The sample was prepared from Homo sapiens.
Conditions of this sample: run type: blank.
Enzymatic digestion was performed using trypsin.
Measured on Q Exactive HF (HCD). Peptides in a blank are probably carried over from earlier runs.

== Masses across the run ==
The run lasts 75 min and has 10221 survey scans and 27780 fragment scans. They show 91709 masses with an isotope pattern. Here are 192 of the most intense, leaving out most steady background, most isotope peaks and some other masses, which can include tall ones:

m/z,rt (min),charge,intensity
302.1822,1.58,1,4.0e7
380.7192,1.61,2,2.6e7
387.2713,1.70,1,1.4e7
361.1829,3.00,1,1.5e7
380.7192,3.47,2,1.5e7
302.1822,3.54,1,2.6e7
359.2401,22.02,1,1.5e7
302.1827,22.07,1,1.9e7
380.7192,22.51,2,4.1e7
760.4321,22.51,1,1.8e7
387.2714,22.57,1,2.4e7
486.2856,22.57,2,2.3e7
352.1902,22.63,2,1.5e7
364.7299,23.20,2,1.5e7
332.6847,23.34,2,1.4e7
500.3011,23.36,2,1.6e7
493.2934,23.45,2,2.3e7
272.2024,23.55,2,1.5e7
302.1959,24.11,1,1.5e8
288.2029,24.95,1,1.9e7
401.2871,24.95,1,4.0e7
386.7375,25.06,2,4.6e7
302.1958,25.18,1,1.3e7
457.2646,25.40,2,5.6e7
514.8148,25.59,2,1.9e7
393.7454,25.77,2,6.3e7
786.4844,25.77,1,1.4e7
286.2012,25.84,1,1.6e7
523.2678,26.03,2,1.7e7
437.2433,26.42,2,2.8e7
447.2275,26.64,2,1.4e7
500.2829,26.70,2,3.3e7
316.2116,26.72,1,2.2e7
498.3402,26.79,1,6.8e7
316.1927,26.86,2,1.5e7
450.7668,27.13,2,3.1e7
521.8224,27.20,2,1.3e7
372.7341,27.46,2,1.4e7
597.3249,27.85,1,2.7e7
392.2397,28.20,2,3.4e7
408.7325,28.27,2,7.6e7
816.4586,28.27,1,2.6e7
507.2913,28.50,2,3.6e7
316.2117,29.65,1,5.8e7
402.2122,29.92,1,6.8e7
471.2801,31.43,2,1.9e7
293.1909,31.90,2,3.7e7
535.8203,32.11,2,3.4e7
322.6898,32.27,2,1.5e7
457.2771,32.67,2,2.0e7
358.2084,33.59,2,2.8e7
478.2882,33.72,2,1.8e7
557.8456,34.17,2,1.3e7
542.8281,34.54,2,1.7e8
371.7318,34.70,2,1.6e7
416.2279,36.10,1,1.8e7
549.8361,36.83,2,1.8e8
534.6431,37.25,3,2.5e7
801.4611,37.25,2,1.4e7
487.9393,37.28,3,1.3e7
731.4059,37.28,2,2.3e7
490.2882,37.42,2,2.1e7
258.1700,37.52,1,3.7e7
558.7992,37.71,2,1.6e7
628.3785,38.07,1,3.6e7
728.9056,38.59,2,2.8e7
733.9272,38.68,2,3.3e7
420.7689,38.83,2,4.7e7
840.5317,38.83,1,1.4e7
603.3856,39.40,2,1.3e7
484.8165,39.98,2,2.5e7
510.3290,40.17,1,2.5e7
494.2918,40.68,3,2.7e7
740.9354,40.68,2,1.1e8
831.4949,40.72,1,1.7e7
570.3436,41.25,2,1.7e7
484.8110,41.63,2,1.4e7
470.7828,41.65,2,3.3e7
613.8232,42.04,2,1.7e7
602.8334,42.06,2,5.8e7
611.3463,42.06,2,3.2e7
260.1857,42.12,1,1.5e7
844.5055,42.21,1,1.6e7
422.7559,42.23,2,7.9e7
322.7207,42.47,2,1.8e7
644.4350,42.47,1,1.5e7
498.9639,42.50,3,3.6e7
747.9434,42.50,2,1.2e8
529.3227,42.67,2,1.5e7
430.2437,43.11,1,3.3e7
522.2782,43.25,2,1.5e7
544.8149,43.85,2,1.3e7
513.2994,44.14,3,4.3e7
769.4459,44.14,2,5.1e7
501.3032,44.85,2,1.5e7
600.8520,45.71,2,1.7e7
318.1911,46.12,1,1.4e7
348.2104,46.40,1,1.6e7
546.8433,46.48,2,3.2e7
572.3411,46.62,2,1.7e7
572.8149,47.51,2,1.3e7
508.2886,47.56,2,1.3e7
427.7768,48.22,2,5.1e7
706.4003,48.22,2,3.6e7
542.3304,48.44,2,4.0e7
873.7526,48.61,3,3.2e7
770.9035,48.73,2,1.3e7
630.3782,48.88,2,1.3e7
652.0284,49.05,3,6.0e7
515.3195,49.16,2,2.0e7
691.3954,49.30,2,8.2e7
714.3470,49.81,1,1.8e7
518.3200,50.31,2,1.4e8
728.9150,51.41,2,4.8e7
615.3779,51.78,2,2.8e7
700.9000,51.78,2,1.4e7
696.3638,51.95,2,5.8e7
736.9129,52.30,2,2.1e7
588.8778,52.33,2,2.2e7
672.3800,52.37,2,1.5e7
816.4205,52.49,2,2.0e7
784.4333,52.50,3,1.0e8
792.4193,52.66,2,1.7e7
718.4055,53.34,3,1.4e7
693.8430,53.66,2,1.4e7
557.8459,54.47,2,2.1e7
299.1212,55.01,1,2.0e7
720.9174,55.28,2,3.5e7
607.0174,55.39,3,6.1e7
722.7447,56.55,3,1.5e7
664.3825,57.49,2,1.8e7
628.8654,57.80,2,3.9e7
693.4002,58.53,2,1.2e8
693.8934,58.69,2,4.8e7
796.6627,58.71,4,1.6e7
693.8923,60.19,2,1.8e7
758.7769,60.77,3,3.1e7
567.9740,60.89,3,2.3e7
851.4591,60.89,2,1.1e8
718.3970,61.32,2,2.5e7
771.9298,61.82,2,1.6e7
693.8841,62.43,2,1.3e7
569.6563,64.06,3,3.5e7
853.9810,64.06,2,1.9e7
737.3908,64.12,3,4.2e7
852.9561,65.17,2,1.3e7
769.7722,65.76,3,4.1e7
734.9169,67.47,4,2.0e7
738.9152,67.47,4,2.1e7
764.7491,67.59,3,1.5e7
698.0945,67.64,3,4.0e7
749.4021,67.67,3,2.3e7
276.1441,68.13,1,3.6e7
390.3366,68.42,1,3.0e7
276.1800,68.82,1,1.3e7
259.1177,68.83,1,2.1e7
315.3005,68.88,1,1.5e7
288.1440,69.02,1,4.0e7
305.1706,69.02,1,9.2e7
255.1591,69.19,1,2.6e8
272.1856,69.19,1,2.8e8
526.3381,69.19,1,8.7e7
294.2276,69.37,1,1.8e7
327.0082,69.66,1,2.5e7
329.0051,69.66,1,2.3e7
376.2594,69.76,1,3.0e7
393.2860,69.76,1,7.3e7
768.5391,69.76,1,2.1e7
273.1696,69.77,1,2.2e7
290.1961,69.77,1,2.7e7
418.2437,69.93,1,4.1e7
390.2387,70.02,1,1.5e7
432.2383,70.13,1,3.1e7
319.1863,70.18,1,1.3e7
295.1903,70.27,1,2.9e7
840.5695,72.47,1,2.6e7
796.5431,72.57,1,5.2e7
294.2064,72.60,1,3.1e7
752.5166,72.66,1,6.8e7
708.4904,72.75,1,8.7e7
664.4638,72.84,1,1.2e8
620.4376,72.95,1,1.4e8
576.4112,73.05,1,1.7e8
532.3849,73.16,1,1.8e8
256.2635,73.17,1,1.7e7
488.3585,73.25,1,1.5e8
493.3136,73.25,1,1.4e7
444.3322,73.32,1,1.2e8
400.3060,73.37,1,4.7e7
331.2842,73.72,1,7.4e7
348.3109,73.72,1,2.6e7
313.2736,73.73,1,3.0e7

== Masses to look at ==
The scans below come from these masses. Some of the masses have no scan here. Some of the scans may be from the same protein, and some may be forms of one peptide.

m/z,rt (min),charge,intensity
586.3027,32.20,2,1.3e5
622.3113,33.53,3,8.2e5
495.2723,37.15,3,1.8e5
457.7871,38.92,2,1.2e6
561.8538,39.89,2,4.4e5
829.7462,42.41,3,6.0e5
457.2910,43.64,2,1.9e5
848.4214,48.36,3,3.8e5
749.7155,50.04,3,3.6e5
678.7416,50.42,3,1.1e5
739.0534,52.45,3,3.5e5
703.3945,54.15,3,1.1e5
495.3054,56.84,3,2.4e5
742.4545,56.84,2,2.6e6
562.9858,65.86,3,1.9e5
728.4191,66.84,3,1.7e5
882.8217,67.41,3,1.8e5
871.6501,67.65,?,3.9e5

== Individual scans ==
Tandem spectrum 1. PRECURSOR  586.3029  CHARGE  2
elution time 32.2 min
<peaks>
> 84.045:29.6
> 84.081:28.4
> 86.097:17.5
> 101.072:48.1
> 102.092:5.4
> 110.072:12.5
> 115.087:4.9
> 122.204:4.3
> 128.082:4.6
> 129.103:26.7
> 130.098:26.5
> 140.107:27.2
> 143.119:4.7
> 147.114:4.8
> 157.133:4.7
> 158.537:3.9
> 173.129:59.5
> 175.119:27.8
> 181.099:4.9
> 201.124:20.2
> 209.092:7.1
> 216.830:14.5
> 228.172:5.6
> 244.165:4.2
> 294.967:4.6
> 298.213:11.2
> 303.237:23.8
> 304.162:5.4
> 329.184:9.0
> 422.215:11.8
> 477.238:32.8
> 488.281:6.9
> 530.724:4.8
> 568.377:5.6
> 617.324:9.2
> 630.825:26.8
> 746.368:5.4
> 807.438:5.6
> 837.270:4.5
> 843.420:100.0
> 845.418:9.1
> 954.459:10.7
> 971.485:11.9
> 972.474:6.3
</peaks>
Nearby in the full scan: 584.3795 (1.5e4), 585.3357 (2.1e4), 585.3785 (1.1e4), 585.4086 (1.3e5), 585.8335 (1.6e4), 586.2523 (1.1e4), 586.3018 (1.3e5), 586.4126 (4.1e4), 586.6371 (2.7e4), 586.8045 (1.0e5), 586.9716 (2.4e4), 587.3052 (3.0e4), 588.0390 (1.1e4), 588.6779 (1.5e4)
Peak annotations: y1 175.119; y2 304.162; y3 488.281; y4 617.324; y5 746.368; y6 843.420; y6²⁺ 422.215; y7 971.485; b2 201.124; b3 329.184; y7-NH3 954.459; y7-H2O²⁺ 477.238; a2 173.129; imm. E-H2O 84.045; imm. L/I 86.097; imm. Q 101.072
Proposed peptide: SIQPEEK[Propionyl]ER
Match confidence: strong
From: L-aminoadipate-semialdehyde dehydrogenase-phosphopantetheinyl transferase (AASDHPPT, Q9NRN7)

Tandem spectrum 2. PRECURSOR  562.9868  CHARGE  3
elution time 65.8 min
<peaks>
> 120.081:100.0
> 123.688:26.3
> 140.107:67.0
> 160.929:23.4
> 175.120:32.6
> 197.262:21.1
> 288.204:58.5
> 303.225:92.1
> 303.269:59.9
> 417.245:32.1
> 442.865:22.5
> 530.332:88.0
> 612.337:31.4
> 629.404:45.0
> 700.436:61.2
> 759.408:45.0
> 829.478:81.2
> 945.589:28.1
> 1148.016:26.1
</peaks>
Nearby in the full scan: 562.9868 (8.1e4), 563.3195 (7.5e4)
Peak annotations: y1 175.120; y2 288.204; y3 417.245; y4 530.332; y5 629.404; y6 700.436; y7 829.478; b5 612.337; b6 759.408; imm. F 120.081
Proposed peptide: [Propionyl]-KGGK[Propionyl]EFVEAVLELR
Match confidence: moderate
Also possible: K[Propionyl]GGK[Propionyl]EFVEAVLELR (very weak)
From: Core histone macro-H2A.1 (MACROH2A1, O75367)

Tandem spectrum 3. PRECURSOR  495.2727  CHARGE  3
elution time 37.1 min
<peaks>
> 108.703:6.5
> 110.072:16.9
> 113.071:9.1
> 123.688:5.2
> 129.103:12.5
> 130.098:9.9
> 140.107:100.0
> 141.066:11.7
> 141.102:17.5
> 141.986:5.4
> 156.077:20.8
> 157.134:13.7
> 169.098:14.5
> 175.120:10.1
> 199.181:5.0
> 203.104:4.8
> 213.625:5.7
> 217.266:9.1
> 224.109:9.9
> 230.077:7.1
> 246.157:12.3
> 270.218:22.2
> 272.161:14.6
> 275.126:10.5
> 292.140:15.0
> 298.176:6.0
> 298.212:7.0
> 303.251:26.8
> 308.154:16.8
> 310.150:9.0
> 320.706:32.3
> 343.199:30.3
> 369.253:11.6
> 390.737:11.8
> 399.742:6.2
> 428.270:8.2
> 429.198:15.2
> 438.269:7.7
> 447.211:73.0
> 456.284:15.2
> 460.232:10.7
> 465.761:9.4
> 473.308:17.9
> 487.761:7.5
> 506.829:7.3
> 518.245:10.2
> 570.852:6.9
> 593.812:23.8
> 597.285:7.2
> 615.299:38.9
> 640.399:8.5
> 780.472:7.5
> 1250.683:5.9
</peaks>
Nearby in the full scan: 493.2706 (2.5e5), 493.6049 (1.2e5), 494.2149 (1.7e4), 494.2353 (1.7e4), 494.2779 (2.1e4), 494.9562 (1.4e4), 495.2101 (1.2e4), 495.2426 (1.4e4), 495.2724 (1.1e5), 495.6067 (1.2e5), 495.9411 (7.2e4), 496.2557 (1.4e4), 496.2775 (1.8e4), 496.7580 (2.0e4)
Peak annotations: y1 156.077; y4 447.211; y4²⁺ 224.109; y5 518.245; y6 615.299; y6²⁺ 308.154; b2 272.161; b3 343.199; b4 456.284; b5 640.399; b5²⁺ 320.706; b7²⁺ 399.742; y2-H2O 275.126; y4-H2O 429.198; b4-H2O 438.269; b7-H2O 780.472; b7-H2O²⁺ 390.737; internal PGH 292.140; internal K[Propionyl]AL 369.253; internal PAPGH 460.232; imm. H 110.072
Proposed peptide: SK[Propionyl]ALK[Propionyl]ASAPAPGHH
Match confidence: moderate
From: ATP synthase F(0) complex subunit j, mitochondrial (ATP5MJ, P56378), if the peptide is right

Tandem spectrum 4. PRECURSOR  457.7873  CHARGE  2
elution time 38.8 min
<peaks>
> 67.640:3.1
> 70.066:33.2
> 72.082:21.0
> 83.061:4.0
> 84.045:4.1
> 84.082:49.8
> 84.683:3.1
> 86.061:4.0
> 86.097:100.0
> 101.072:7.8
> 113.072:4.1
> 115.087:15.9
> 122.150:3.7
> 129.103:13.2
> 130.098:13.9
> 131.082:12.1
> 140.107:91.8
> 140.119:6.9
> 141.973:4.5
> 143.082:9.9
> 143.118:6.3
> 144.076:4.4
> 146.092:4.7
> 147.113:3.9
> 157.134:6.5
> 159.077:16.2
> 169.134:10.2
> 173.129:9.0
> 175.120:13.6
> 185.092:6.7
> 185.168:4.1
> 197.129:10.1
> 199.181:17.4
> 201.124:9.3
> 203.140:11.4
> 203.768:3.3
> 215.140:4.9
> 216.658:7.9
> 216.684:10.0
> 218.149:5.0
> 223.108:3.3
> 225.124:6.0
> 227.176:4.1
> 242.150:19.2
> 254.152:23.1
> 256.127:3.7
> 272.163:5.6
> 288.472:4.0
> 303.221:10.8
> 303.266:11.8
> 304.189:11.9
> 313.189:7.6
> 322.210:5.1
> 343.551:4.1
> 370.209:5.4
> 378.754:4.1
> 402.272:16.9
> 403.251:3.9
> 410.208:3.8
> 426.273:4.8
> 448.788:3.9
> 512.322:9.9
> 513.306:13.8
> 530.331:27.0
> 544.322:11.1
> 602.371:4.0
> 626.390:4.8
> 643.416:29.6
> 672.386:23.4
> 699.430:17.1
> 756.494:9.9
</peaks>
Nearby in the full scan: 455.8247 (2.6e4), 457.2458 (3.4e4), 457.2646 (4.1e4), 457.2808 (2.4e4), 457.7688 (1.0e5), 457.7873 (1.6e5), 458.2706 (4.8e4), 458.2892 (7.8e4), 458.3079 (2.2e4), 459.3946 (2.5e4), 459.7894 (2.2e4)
Peak annotations: y1 147.113; y2 218.149; y3 402.272; y4 530.331; y5 643.416; y5²⁺ 322.210; y6 756.494; y6²⁺ 378.754; b2 159.077; b3 272.163; b5 513.306; y1-H2O 129.103; y2-NH3 201.124; y4-H2O 512.322; y5-NH3 626.390; b3-H2O 254.152; a2 131.082; precursor-H2O²⁺ 448.788; internal IQK[Propionyl] 426.273; imm. Q-NH3 84.045; imm. K-NH3 84.082; imm. L/I 86.097; imm. Q 101.072
Proposed peptide: ASLIQK[Propionyl]AK
Match confidence: strong
From: 14-3-3 protein sigma (SFN, P31947)

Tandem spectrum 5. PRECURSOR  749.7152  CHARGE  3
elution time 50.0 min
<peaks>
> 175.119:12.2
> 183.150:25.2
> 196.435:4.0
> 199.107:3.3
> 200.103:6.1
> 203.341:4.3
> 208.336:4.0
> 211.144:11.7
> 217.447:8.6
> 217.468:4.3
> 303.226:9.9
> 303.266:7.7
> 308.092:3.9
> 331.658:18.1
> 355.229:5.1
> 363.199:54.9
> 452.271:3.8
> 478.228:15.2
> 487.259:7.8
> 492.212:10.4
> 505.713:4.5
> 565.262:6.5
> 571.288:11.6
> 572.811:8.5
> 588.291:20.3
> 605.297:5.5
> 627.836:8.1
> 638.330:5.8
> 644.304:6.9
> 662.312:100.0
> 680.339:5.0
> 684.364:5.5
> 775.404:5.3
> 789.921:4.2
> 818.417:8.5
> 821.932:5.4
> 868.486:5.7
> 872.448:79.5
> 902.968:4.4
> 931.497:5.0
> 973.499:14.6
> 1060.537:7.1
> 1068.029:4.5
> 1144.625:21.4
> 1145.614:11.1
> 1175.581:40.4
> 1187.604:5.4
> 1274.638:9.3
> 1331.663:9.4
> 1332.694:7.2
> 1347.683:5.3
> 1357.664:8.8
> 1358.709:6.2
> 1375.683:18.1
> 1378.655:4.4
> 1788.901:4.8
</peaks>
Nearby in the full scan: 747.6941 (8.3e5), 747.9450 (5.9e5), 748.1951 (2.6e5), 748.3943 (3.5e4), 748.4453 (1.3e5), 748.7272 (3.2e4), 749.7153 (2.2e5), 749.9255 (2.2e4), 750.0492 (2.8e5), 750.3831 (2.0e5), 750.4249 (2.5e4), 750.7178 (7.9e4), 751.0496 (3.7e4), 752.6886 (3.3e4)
Peak annotations: y1 175.119; y3 363.199; y4 478.228; y5 565.262; y7 775.404; y8 872.448; y9 973.499; y9²⁺ 487.259; y11 1187.604; y15²⁺ 821.932; b4 492.212; b5 605.297; b6 662.312; b6²⁺ 331.658; b7 818.417; b8 931.497; b9 1060.537; b10 1175.581; b10²⁺ 588.291; b11 1274.638; b12 1375.683; b6-H2O 644.304; b12-H2O 1357.664; internal PI-CO 183.150; internal TP 199.107; internal PI 211.144
Proposed peptide: SGM[Oxidation]K[Lactyl]IGRIEDVTPIPSDSTR
Match confidence: moderate
From: Small ribosomal subunit protein uS11 (RPS14, P62263), if the peptide is right

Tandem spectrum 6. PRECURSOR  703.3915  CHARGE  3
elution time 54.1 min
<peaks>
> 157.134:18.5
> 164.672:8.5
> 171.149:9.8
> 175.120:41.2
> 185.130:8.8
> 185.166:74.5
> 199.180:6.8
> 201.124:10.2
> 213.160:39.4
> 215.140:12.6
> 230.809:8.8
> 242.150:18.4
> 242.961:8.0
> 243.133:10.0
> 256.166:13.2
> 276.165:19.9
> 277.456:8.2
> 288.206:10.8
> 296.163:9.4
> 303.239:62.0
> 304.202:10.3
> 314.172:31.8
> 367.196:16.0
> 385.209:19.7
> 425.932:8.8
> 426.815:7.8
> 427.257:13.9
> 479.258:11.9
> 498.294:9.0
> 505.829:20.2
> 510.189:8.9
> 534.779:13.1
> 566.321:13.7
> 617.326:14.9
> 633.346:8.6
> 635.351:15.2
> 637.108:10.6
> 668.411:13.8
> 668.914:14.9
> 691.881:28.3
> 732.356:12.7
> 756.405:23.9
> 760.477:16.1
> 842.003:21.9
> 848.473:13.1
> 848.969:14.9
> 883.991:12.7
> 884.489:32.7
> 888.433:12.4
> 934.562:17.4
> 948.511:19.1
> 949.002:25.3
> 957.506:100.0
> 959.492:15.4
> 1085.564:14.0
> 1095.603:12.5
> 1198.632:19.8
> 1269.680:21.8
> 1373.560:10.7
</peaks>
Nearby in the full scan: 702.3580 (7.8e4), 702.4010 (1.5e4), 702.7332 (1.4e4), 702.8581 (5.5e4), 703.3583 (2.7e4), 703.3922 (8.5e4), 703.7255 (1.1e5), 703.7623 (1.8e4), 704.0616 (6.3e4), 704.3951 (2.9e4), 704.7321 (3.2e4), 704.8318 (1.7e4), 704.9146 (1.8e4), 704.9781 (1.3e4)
Peak annotations: y1 175.120; y5 617.326; y6 732.356; y8 957.506; y8²⁺ 479.258; y9 1085.564; y10 1198.632; y11 1269.680; y11²⁺ 635.351; y12²⁺ 691.881; y13²⁺ 756.405; y14²⁺ 848.473; y15²⁺ 883.991; y16²⁺ 948.511; b2 213.160; y9-NH3²⁺ 534.779; a2 185.166; internal LA-CO 157.134; internal LA 185.130; internal LE-CO 215.140; internal LQ 242.150; internal LE 243.133; internal AK[Propionyl] 256.166; internal K[Propionyl]E-H2O 296.163; internal K[Propionyl]E 314.172; internal EAK[Propionyl] 385.209; internal K[Propionyl]EL 427.257; internal LEAK[Propionyl] 498.294; y14²⁺ isotope 848.969
Proposed peptide: VLEAK[Propionyl]ELALQPKDDIVDR
Match confidence: strong
From: Glycine--tRNA ligase (GARS1, P41250)

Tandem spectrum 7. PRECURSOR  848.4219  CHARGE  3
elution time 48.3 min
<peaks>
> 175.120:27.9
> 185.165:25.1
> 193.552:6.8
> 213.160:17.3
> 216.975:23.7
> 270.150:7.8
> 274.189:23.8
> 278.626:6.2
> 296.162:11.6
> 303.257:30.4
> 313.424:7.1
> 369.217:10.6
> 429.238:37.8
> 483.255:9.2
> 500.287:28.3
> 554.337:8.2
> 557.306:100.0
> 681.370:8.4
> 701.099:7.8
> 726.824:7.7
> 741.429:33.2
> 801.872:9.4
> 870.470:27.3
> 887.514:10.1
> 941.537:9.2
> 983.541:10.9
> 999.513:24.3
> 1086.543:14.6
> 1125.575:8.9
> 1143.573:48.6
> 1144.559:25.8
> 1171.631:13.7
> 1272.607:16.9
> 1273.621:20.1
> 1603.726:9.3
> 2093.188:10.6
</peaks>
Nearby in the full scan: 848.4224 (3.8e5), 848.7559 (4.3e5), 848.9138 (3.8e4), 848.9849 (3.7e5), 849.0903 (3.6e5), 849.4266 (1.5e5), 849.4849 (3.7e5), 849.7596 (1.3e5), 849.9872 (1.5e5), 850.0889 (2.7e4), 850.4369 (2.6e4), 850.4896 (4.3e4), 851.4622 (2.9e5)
Peak annotations: y1 175.120; y2 274.189; y4 500.287; y5 557.306; y6 741.429; y7 870.470; y8 999.513; y9 1086.543; y10 1143.573; y11 1272.607; y14²⁺ 801.872; b2 213.160; b8 941.537; y4-NH3 483.255; y5-H2O²⁺ 270.150; b4-H2O 369.217; b10-NH3 1125.575; a2 185.165; y11 isotope 1273.621
Proposed peptide: VLSSIEQK[Propionyl]SNEEGSEEK[Propionyl]GPEVR
Match confidence: strong
From: 14-3-3 protein sigma (SFN, P31947)

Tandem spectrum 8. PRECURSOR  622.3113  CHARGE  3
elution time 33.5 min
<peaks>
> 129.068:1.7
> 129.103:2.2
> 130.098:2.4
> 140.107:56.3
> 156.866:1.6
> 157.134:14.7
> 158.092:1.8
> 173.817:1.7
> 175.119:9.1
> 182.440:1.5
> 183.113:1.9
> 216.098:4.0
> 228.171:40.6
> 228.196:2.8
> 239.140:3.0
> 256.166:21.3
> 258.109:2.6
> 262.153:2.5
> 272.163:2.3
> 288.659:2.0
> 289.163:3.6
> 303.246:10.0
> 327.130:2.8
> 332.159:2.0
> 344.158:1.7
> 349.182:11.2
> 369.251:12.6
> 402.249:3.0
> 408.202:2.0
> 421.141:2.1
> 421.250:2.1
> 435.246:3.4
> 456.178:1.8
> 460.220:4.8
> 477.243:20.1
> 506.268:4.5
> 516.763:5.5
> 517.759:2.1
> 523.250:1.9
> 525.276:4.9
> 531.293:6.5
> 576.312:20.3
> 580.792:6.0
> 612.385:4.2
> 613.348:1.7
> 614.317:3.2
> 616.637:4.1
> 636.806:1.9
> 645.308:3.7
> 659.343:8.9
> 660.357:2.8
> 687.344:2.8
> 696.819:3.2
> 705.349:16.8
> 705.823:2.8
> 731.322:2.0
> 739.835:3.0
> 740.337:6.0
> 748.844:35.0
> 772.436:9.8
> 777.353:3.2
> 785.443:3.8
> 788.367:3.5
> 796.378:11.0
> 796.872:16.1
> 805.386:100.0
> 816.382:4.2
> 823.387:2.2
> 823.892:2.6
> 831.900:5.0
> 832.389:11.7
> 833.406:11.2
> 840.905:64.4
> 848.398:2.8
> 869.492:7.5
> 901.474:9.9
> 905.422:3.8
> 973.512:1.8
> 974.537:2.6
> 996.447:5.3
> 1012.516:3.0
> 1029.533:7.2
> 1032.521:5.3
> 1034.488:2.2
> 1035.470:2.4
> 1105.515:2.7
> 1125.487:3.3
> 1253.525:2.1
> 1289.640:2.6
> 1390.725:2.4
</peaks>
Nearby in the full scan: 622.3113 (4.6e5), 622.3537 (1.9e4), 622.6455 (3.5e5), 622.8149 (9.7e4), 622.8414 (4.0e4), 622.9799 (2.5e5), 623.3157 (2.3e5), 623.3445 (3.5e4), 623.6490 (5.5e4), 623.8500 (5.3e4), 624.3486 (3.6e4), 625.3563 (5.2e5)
Peak annotations: y1 175.119; y2 262.153; y3 349.182; y4 477.243; y5 576.312; y5²⁺ 288.659; y6 705.349; y7 833.406; b2 272.163; b8 1032.521; b8²⁺ 516.763; b9²⁺ 580.792; b10 1289.640; b10²⁺ 645.308; y1-NH3 158.092; y3-NH3 332.159; y4-NH3 460.220; y6-H2O 687.344; y7-NH3 816.382; y7-H2O²⁺ 408.202; y13-H2O²⁺ 788.367; y14-H2O²⁺ 823.892; b10-NH3²⁺ 636.806; precursor-NH3³⁺ 616.637
Proposed peptide: K[Lactyl]ALSRQEM[Oxidation]QEVQSSR
Match confidence: moderate
From: Heterogeneous nuclear ribonucleoproteins A2/B1 (HNRNPA2B1, P22626), if the peptide is right

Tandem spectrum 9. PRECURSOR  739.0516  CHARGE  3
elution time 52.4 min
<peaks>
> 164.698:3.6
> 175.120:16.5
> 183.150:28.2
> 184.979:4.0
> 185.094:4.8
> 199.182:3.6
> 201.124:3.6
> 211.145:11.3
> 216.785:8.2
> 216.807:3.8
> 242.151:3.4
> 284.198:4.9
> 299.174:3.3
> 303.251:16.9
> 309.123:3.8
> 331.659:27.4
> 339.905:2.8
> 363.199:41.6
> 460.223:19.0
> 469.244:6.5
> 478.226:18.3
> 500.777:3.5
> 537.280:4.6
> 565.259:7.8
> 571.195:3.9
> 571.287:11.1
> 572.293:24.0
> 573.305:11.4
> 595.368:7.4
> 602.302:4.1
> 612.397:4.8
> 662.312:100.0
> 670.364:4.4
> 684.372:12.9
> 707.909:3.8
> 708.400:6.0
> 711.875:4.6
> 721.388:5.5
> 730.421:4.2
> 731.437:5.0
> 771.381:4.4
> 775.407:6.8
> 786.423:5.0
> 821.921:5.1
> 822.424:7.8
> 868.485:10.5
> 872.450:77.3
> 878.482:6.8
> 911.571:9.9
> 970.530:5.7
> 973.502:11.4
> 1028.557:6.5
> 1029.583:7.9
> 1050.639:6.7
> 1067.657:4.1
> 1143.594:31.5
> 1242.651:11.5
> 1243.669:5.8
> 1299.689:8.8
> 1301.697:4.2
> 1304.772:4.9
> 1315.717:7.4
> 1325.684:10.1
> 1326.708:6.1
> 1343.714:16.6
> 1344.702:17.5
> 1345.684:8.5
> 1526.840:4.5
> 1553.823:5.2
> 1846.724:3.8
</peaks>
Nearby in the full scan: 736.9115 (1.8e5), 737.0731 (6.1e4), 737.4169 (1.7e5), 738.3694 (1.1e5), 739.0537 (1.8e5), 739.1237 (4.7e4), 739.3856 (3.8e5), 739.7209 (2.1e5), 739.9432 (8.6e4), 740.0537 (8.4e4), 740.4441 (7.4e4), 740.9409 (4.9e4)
Peak annotations: y1 175.120; y3 363.199; y4 478.226; y5 565.259; y6 662.312; y6²⁺ 331.659; y7 775.407; y8 872.450; y9 973.502; y15²⁺ 821.921; y16²⁺ 878.482; y17²⁺ 970.530; b4 460.223; b5 573.305; b7 786.423; b9 1028.557; b10 1143.594; b10²⁺ 572.293; b11 1242.651; b12 1343.714; b14 1553.823; b12-H2O 1325.684; b13-H2O²⁺ 711.875; internal PI-CO 183.150; internal PS 185.094; internal VT 201.124; internal PI 211.145; y15²⁺ isotope 822.424
Proposed peptide: SGMK[Propionyl]IGRIEDVTPIPSDSTR
Match confidence: strong
From: Small ribosomal subunit protein uS11 (RPS14, P62263)

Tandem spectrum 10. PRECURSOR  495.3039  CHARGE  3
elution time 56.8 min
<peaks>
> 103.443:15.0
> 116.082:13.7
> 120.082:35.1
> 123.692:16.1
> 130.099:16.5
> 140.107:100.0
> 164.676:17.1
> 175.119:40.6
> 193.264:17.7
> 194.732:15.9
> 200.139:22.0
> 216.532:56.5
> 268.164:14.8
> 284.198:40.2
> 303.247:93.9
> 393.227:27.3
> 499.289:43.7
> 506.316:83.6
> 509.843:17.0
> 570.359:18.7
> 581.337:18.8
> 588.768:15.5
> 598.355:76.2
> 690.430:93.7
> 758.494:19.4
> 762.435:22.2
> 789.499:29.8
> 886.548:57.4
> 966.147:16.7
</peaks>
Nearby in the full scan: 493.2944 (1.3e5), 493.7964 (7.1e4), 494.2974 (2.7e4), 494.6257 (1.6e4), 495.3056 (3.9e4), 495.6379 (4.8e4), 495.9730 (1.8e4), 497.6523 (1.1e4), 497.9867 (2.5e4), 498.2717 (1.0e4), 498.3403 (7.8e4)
Peak annotations: y1 175.119; y3 393.227; y4 506.316; y5 690.430; y6 789.499; y7 886.548; b2 284.198; b4 499.289; b5 598.355; b5-NH3 581.337; a5 570.359; imm. F 120.082
Proposed peptide: VK[Propionyl]TNVPVK[Propionyl]LFAR
Match confidence: strong
From: RNA-binding protein Raly (RALY, Q9UKM9)

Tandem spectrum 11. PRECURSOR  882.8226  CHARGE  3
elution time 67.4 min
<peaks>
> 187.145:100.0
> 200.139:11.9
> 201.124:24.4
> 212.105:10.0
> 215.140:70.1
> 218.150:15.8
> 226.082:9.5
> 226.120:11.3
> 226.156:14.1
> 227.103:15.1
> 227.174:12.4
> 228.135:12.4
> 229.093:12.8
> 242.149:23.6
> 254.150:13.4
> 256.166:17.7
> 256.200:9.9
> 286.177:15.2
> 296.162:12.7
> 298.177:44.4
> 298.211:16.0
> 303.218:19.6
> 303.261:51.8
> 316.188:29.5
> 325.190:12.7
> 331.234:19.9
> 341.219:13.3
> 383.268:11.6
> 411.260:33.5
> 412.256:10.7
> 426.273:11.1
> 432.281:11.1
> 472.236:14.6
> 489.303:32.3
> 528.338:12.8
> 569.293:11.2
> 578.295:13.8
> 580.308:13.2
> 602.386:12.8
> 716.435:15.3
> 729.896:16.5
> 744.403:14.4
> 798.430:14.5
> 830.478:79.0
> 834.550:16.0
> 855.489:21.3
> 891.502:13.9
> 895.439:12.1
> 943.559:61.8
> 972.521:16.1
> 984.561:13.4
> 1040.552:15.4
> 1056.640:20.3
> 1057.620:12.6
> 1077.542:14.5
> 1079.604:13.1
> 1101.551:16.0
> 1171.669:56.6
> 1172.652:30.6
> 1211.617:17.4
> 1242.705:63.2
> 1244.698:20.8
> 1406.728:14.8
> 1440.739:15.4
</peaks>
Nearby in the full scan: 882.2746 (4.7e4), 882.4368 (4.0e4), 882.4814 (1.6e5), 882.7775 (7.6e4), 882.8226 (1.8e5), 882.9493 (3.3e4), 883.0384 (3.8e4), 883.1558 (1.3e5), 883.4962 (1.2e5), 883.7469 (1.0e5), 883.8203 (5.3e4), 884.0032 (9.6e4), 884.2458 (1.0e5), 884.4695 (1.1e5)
Peak annotations: y2 218.150; y3 331.234; y4 432.281; y5 489.303; y6 602.386; y7 716.435; y8 830.478; y9 943.559; y10 1056.640; y11 1171.669; y12 1242.705; b2 215.140; b3 316.188; b5 528.338; y2-H2O 200.139; y2-NH3 201.124; b3-H2O 298.177; b4-H2O 411.260; a2 187.145; internal LI 227.174; internal IN 228.135; internal NN 229.093; internal K[Propionyl]A 256.166; internal TK[Propionyl] 286.177; internal LIN 341.219
Proposed peptide: TLTIVDTGIGM[Oxidation]TK[Propionyl]ADLINNLGTIAK at M+1
Match confidence: weak
Also possible: TLTLVDTGIGM[Oxidation]TK[Propionyl]ADLINNLGTIAK at M+1 (weak)
From: Heat shock protein HSP 90-beta (HSP90AB1, P08238) (or a close relative)

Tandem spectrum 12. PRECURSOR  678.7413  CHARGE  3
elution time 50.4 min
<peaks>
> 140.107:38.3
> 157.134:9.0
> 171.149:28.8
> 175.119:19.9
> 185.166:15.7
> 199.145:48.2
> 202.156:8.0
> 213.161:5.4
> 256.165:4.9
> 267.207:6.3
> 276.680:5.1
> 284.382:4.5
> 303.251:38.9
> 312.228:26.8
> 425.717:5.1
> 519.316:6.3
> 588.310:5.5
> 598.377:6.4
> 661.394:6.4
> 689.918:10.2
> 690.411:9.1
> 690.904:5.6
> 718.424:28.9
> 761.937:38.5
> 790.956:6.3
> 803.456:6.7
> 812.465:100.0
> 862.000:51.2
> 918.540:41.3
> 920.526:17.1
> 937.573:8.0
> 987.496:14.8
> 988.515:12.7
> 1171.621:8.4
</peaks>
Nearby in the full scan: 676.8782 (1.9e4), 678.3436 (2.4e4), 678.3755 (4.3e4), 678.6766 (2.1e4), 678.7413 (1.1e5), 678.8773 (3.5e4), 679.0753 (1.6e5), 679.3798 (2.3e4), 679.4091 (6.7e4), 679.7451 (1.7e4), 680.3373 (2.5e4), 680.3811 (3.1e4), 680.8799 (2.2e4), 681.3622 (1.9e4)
Peak annotations: y1 175.119; y5 598.377; y8 937.573; y11²⁺ 661.394; y12²⁺ 689.918; y13²⁺ 718.424; y14²⁺ 761.937; y15²⁺ 812.465; y16²⁺ 862.000; y17²⁺ 918.540; b2 199.145; b3 312.228; y8-NH3 920.526; y15-H2O²⁺ 803.456; a2 171.149; internal VL-CO 185.166; internal VL 213.161
Proposed peptide: VVLVTSGGTK[Propionyl]VPLEARPVR
Match confidence: strong
From: Phosphopantothenate--cysteine ligase (PPCS, Q9HAB8)

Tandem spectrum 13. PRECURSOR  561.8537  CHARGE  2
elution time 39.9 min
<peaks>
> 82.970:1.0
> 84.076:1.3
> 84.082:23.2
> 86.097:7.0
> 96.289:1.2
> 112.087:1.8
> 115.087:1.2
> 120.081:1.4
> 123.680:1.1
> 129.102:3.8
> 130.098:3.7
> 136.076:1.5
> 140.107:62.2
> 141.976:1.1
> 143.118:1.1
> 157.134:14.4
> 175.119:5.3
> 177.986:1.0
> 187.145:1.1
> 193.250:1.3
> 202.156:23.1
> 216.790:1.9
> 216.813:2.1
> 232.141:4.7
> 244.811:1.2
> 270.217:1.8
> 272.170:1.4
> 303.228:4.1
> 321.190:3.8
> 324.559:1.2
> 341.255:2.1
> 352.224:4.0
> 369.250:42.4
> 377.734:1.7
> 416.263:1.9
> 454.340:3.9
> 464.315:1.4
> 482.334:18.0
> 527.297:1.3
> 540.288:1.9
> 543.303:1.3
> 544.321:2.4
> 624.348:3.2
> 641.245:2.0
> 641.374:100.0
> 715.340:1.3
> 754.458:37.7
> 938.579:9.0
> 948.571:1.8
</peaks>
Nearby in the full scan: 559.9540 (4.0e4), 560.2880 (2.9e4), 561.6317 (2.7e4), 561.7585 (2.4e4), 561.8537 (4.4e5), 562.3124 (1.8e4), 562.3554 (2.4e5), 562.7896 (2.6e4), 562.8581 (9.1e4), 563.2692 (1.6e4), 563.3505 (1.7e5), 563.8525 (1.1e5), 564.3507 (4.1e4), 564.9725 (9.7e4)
Peak annotations: y1 175.119; y4 544.321; y5 641.374; y5²⁺ 321.190; y6 754.458; y6²⁺ 377.734; b3 369.250; b4 482.334; y4-NH3 527.297; y5-NH3 624.348; b3-NH3 352.224; a2 270.217; a3 341.255; a4 454.340; imm. L/I 86.097; imm. R-NH3 112.087
Proposed peptide: IK[Propionyl]AIPIQQR
Match confidence: moderate
Also possible: IAK[Propionyl]IPIQQR (very weak)
From: Utrophin (UTRN, P46939), if the peptide is right

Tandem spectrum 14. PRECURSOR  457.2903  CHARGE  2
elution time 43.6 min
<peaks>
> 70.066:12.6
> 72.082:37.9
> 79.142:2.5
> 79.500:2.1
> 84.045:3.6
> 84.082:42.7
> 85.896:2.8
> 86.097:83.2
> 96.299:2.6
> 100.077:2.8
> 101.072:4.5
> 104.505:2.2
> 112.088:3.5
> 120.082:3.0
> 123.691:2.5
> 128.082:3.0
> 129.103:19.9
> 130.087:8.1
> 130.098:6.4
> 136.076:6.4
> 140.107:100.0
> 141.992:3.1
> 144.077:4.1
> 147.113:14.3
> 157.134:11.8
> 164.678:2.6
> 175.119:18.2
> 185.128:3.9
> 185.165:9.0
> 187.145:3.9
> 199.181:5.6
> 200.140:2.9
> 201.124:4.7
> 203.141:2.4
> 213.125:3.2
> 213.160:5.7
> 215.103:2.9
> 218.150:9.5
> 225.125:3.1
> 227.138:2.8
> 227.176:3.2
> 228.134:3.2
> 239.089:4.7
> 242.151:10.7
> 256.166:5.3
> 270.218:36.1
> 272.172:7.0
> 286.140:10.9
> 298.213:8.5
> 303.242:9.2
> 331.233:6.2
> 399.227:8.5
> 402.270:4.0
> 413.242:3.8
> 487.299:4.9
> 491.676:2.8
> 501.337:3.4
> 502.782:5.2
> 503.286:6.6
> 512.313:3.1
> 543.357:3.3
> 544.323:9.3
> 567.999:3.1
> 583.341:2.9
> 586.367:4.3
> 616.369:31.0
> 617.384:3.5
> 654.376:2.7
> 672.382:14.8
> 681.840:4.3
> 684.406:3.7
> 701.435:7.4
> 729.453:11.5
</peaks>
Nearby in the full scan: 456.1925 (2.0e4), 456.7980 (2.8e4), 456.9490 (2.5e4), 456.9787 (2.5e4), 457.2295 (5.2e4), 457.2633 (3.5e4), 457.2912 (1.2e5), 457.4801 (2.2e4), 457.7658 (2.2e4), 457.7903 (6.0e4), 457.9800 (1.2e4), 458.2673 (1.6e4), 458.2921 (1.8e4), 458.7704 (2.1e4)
Peak annotations: y1 147.113; y2 331.233; y3 402.270; y4 501.337; y5 616.369; y6 729.453; b2 298.213; b3 413.242; b4 512.313; b5 583.341; y1-H2O 129.103; y1-NH3 130.087; a1 157.134; a2 270.218; internal DVA 286.140; internal LDVA 399.227; imm. V 72.082; imm. K-NH3 84.082; imm. L/I 86.097
Proposed peptide: K[Propionyl]LDVAK[Propionyl]K
Match confidence: strong
From: Structural maintenance of chromosomes protein 1B (SMC1B, Q8NDV3)

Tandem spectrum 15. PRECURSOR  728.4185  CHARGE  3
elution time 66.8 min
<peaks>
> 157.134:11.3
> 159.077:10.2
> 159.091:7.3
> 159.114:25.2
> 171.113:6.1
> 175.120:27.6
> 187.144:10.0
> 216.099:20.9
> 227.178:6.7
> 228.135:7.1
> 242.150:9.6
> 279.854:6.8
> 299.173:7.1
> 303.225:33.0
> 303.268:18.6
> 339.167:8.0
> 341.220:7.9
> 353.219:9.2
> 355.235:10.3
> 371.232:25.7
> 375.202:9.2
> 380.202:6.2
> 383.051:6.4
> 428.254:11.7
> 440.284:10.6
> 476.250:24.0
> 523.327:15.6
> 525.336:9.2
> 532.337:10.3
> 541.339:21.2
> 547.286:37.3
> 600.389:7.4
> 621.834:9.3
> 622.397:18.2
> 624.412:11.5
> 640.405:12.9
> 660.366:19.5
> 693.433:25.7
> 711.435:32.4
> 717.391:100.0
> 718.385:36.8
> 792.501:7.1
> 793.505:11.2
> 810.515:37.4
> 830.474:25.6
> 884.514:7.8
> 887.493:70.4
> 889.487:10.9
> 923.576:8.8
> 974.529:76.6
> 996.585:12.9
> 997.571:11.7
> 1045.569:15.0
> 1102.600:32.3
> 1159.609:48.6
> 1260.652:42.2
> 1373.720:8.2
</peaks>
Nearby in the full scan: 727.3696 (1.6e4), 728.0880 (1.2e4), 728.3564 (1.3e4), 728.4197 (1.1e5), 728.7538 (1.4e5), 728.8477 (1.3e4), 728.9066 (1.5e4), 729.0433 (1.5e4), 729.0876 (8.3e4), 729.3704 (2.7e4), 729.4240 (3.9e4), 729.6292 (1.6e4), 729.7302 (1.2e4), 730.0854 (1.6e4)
Peak annotations: y1 175.120; y3 375.202; y4 476.250; y5 547.286; y6 660.366; y7 717.391; y8 830.474; y9 887.493; y10 974.529; y11 1045.569; y12 1102.600; y13 1159.609; y14 1260.652; y15 1373.720; b3 371.232; b4 428.254; b5 541.339; b6 640.405; b7 711.435; b8 810.515; b9 923.576; y14-H2O²⁺ 621.834; b3-H2O 353.219; b5-H2O 523.327; b6-H2O 622.397; b7-H2O 693.433; b8-H2O 792.501; b11-H2O²⁺ 532.337; a2 159.114; internal TG 159.077; internal GL 171.113; internal TGG 216.099; internal GLG 228.135; internal K[Propionyl]G 242.150; internal VK[Propionyl]G 341.220; internal K[Propionyl]GL 355.235
Proposed peptide: SVK[Propionyl]GLVAVITGGASGLGLATAER
Match confidence: strong
From: 3-hydroxyacyl-CoA dehydrogenase type-2 (HSD17B10, Q99714)

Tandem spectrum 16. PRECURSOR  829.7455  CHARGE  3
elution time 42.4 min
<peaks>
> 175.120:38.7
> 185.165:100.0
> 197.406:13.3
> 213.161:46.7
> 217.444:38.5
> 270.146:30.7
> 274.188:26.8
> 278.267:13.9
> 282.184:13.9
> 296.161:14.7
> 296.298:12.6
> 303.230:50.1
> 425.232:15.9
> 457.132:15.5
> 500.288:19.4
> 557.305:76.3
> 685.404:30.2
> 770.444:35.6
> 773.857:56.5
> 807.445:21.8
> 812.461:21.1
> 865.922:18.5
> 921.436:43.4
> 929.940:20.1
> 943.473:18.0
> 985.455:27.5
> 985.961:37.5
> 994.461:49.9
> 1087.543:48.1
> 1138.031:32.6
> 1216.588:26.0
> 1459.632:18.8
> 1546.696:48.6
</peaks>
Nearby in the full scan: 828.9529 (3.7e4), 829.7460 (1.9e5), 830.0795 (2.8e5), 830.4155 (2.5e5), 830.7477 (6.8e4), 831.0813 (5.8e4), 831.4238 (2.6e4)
Relative to scan 7, the neutral mass is about 56.03 Da lighter. The peaks in common include that scan's b2, y1, y2, y4 and y5. Shifted by that mass, divided by the ion's charge: scan 7's y6 to 685.404, y8 to 943.473, y10 to 1087.543, y11 to 1216.588, y14²⁺ to 773.857.
Peak annotations: y1 175.120; y2 274.188; y4 500.288; y5 557.305; y6 685.404; y8 943.473; y10 1087.543; y11 1216.588; y14 1546.696; y14²⁺ 773.857; y15²⁺ 865.922; y16²⁺ 929.940; y20²⁺ 1138.031; b2 213.161; b18²⁺ 994.461; y5-H2O²⁺ 270.146; y16-NH3²⁺ 921.436; b3-H2O 282.184; b18-H2O²⁺ 985.455; b18-NH3²⁺ 985.961; a2 185.165
Proposed peptide: VLSSIEQK[Propionyl]SNEEGSEEKGPEVR
Match confidence: strong
From: 14-3-3 protein sigma (SFN, P31947)

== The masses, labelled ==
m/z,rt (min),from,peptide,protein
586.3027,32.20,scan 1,SIQPEEK[Propionyl]ER,AASDHPPT
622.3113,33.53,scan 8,K[Lactyl]ALSRQEM[Oxidation]QEVQSSR (uncertain),"HNRNPA2B1, if the peptide is right"
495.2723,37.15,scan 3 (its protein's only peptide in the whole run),SK[Propionyl]ALK[Propionyl]ASAPAPGHH (uncertain),"ATP5MJ, if the peptide is right (rests on one peptide)"
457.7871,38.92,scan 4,ASLIQK[Propionyl]AK,SFN
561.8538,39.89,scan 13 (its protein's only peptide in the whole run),IK[Propionyl]AIPIQQR (uncertain),"UTRN, if the peptide is right (rests on one peptide)"
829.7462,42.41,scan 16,VLSSIEQK[Propionyl]SNEEGSEEKGPEVR,SFN
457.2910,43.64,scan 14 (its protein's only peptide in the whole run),K[Propionyl]LDVAK[Propionyl]K,SMC1B (rests on one peptide)
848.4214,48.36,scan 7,VLSSIEQK[Propionyl]SNEEGSEEK[Propionyl]GPEVR,SFN
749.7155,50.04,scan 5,SGM[Oxidation]K[Lactyl]IGRIEDVTPIPSDSTR (uncertain),"RPS14, if the peptide is right"
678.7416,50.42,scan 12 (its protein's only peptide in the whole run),VVLVTSGGTK[Propionyl]VPLEARPVR,PPCS (rests on one peptide)
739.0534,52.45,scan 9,SGMK[Propionyl]IGRIEDVTPIPSDSTR,RPS14
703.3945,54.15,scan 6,VLEAK[Propionyl]ELALQPKDDIVDR,GARS1
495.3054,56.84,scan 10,VK[Propionyl]TNVPVK[Propionyl]LFAR,RALY
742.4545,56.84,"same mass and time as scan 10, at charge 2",VK[Propionyl]TNVPVK[Propionyl]LFAR,RALY
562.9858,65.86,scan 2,[Propionyl]-KGGK[Propionyl]EFVEAVLELR (site uncertain),MACROH2A1
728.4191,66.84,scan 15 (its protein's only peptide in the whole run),SVK[Propionyl]GLVAVITGGASGLGLATAER,HSD17B10 (rests on one peptide)
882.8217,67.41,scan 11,TLTIVDTGIGM[Oxidation]TK[Propionyl]ADLINNLGTIAK at M+1 (I or L uncertain),HSP90AB1 (or a close relative)
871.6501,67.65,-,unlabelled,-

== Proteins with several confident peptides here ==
- Scans 4, 7 and 16: 2 peptides of 14-3-3 protein sigma (SFN, P31947). These scans cover residues 4-11 and 61-82 of its 248 residues.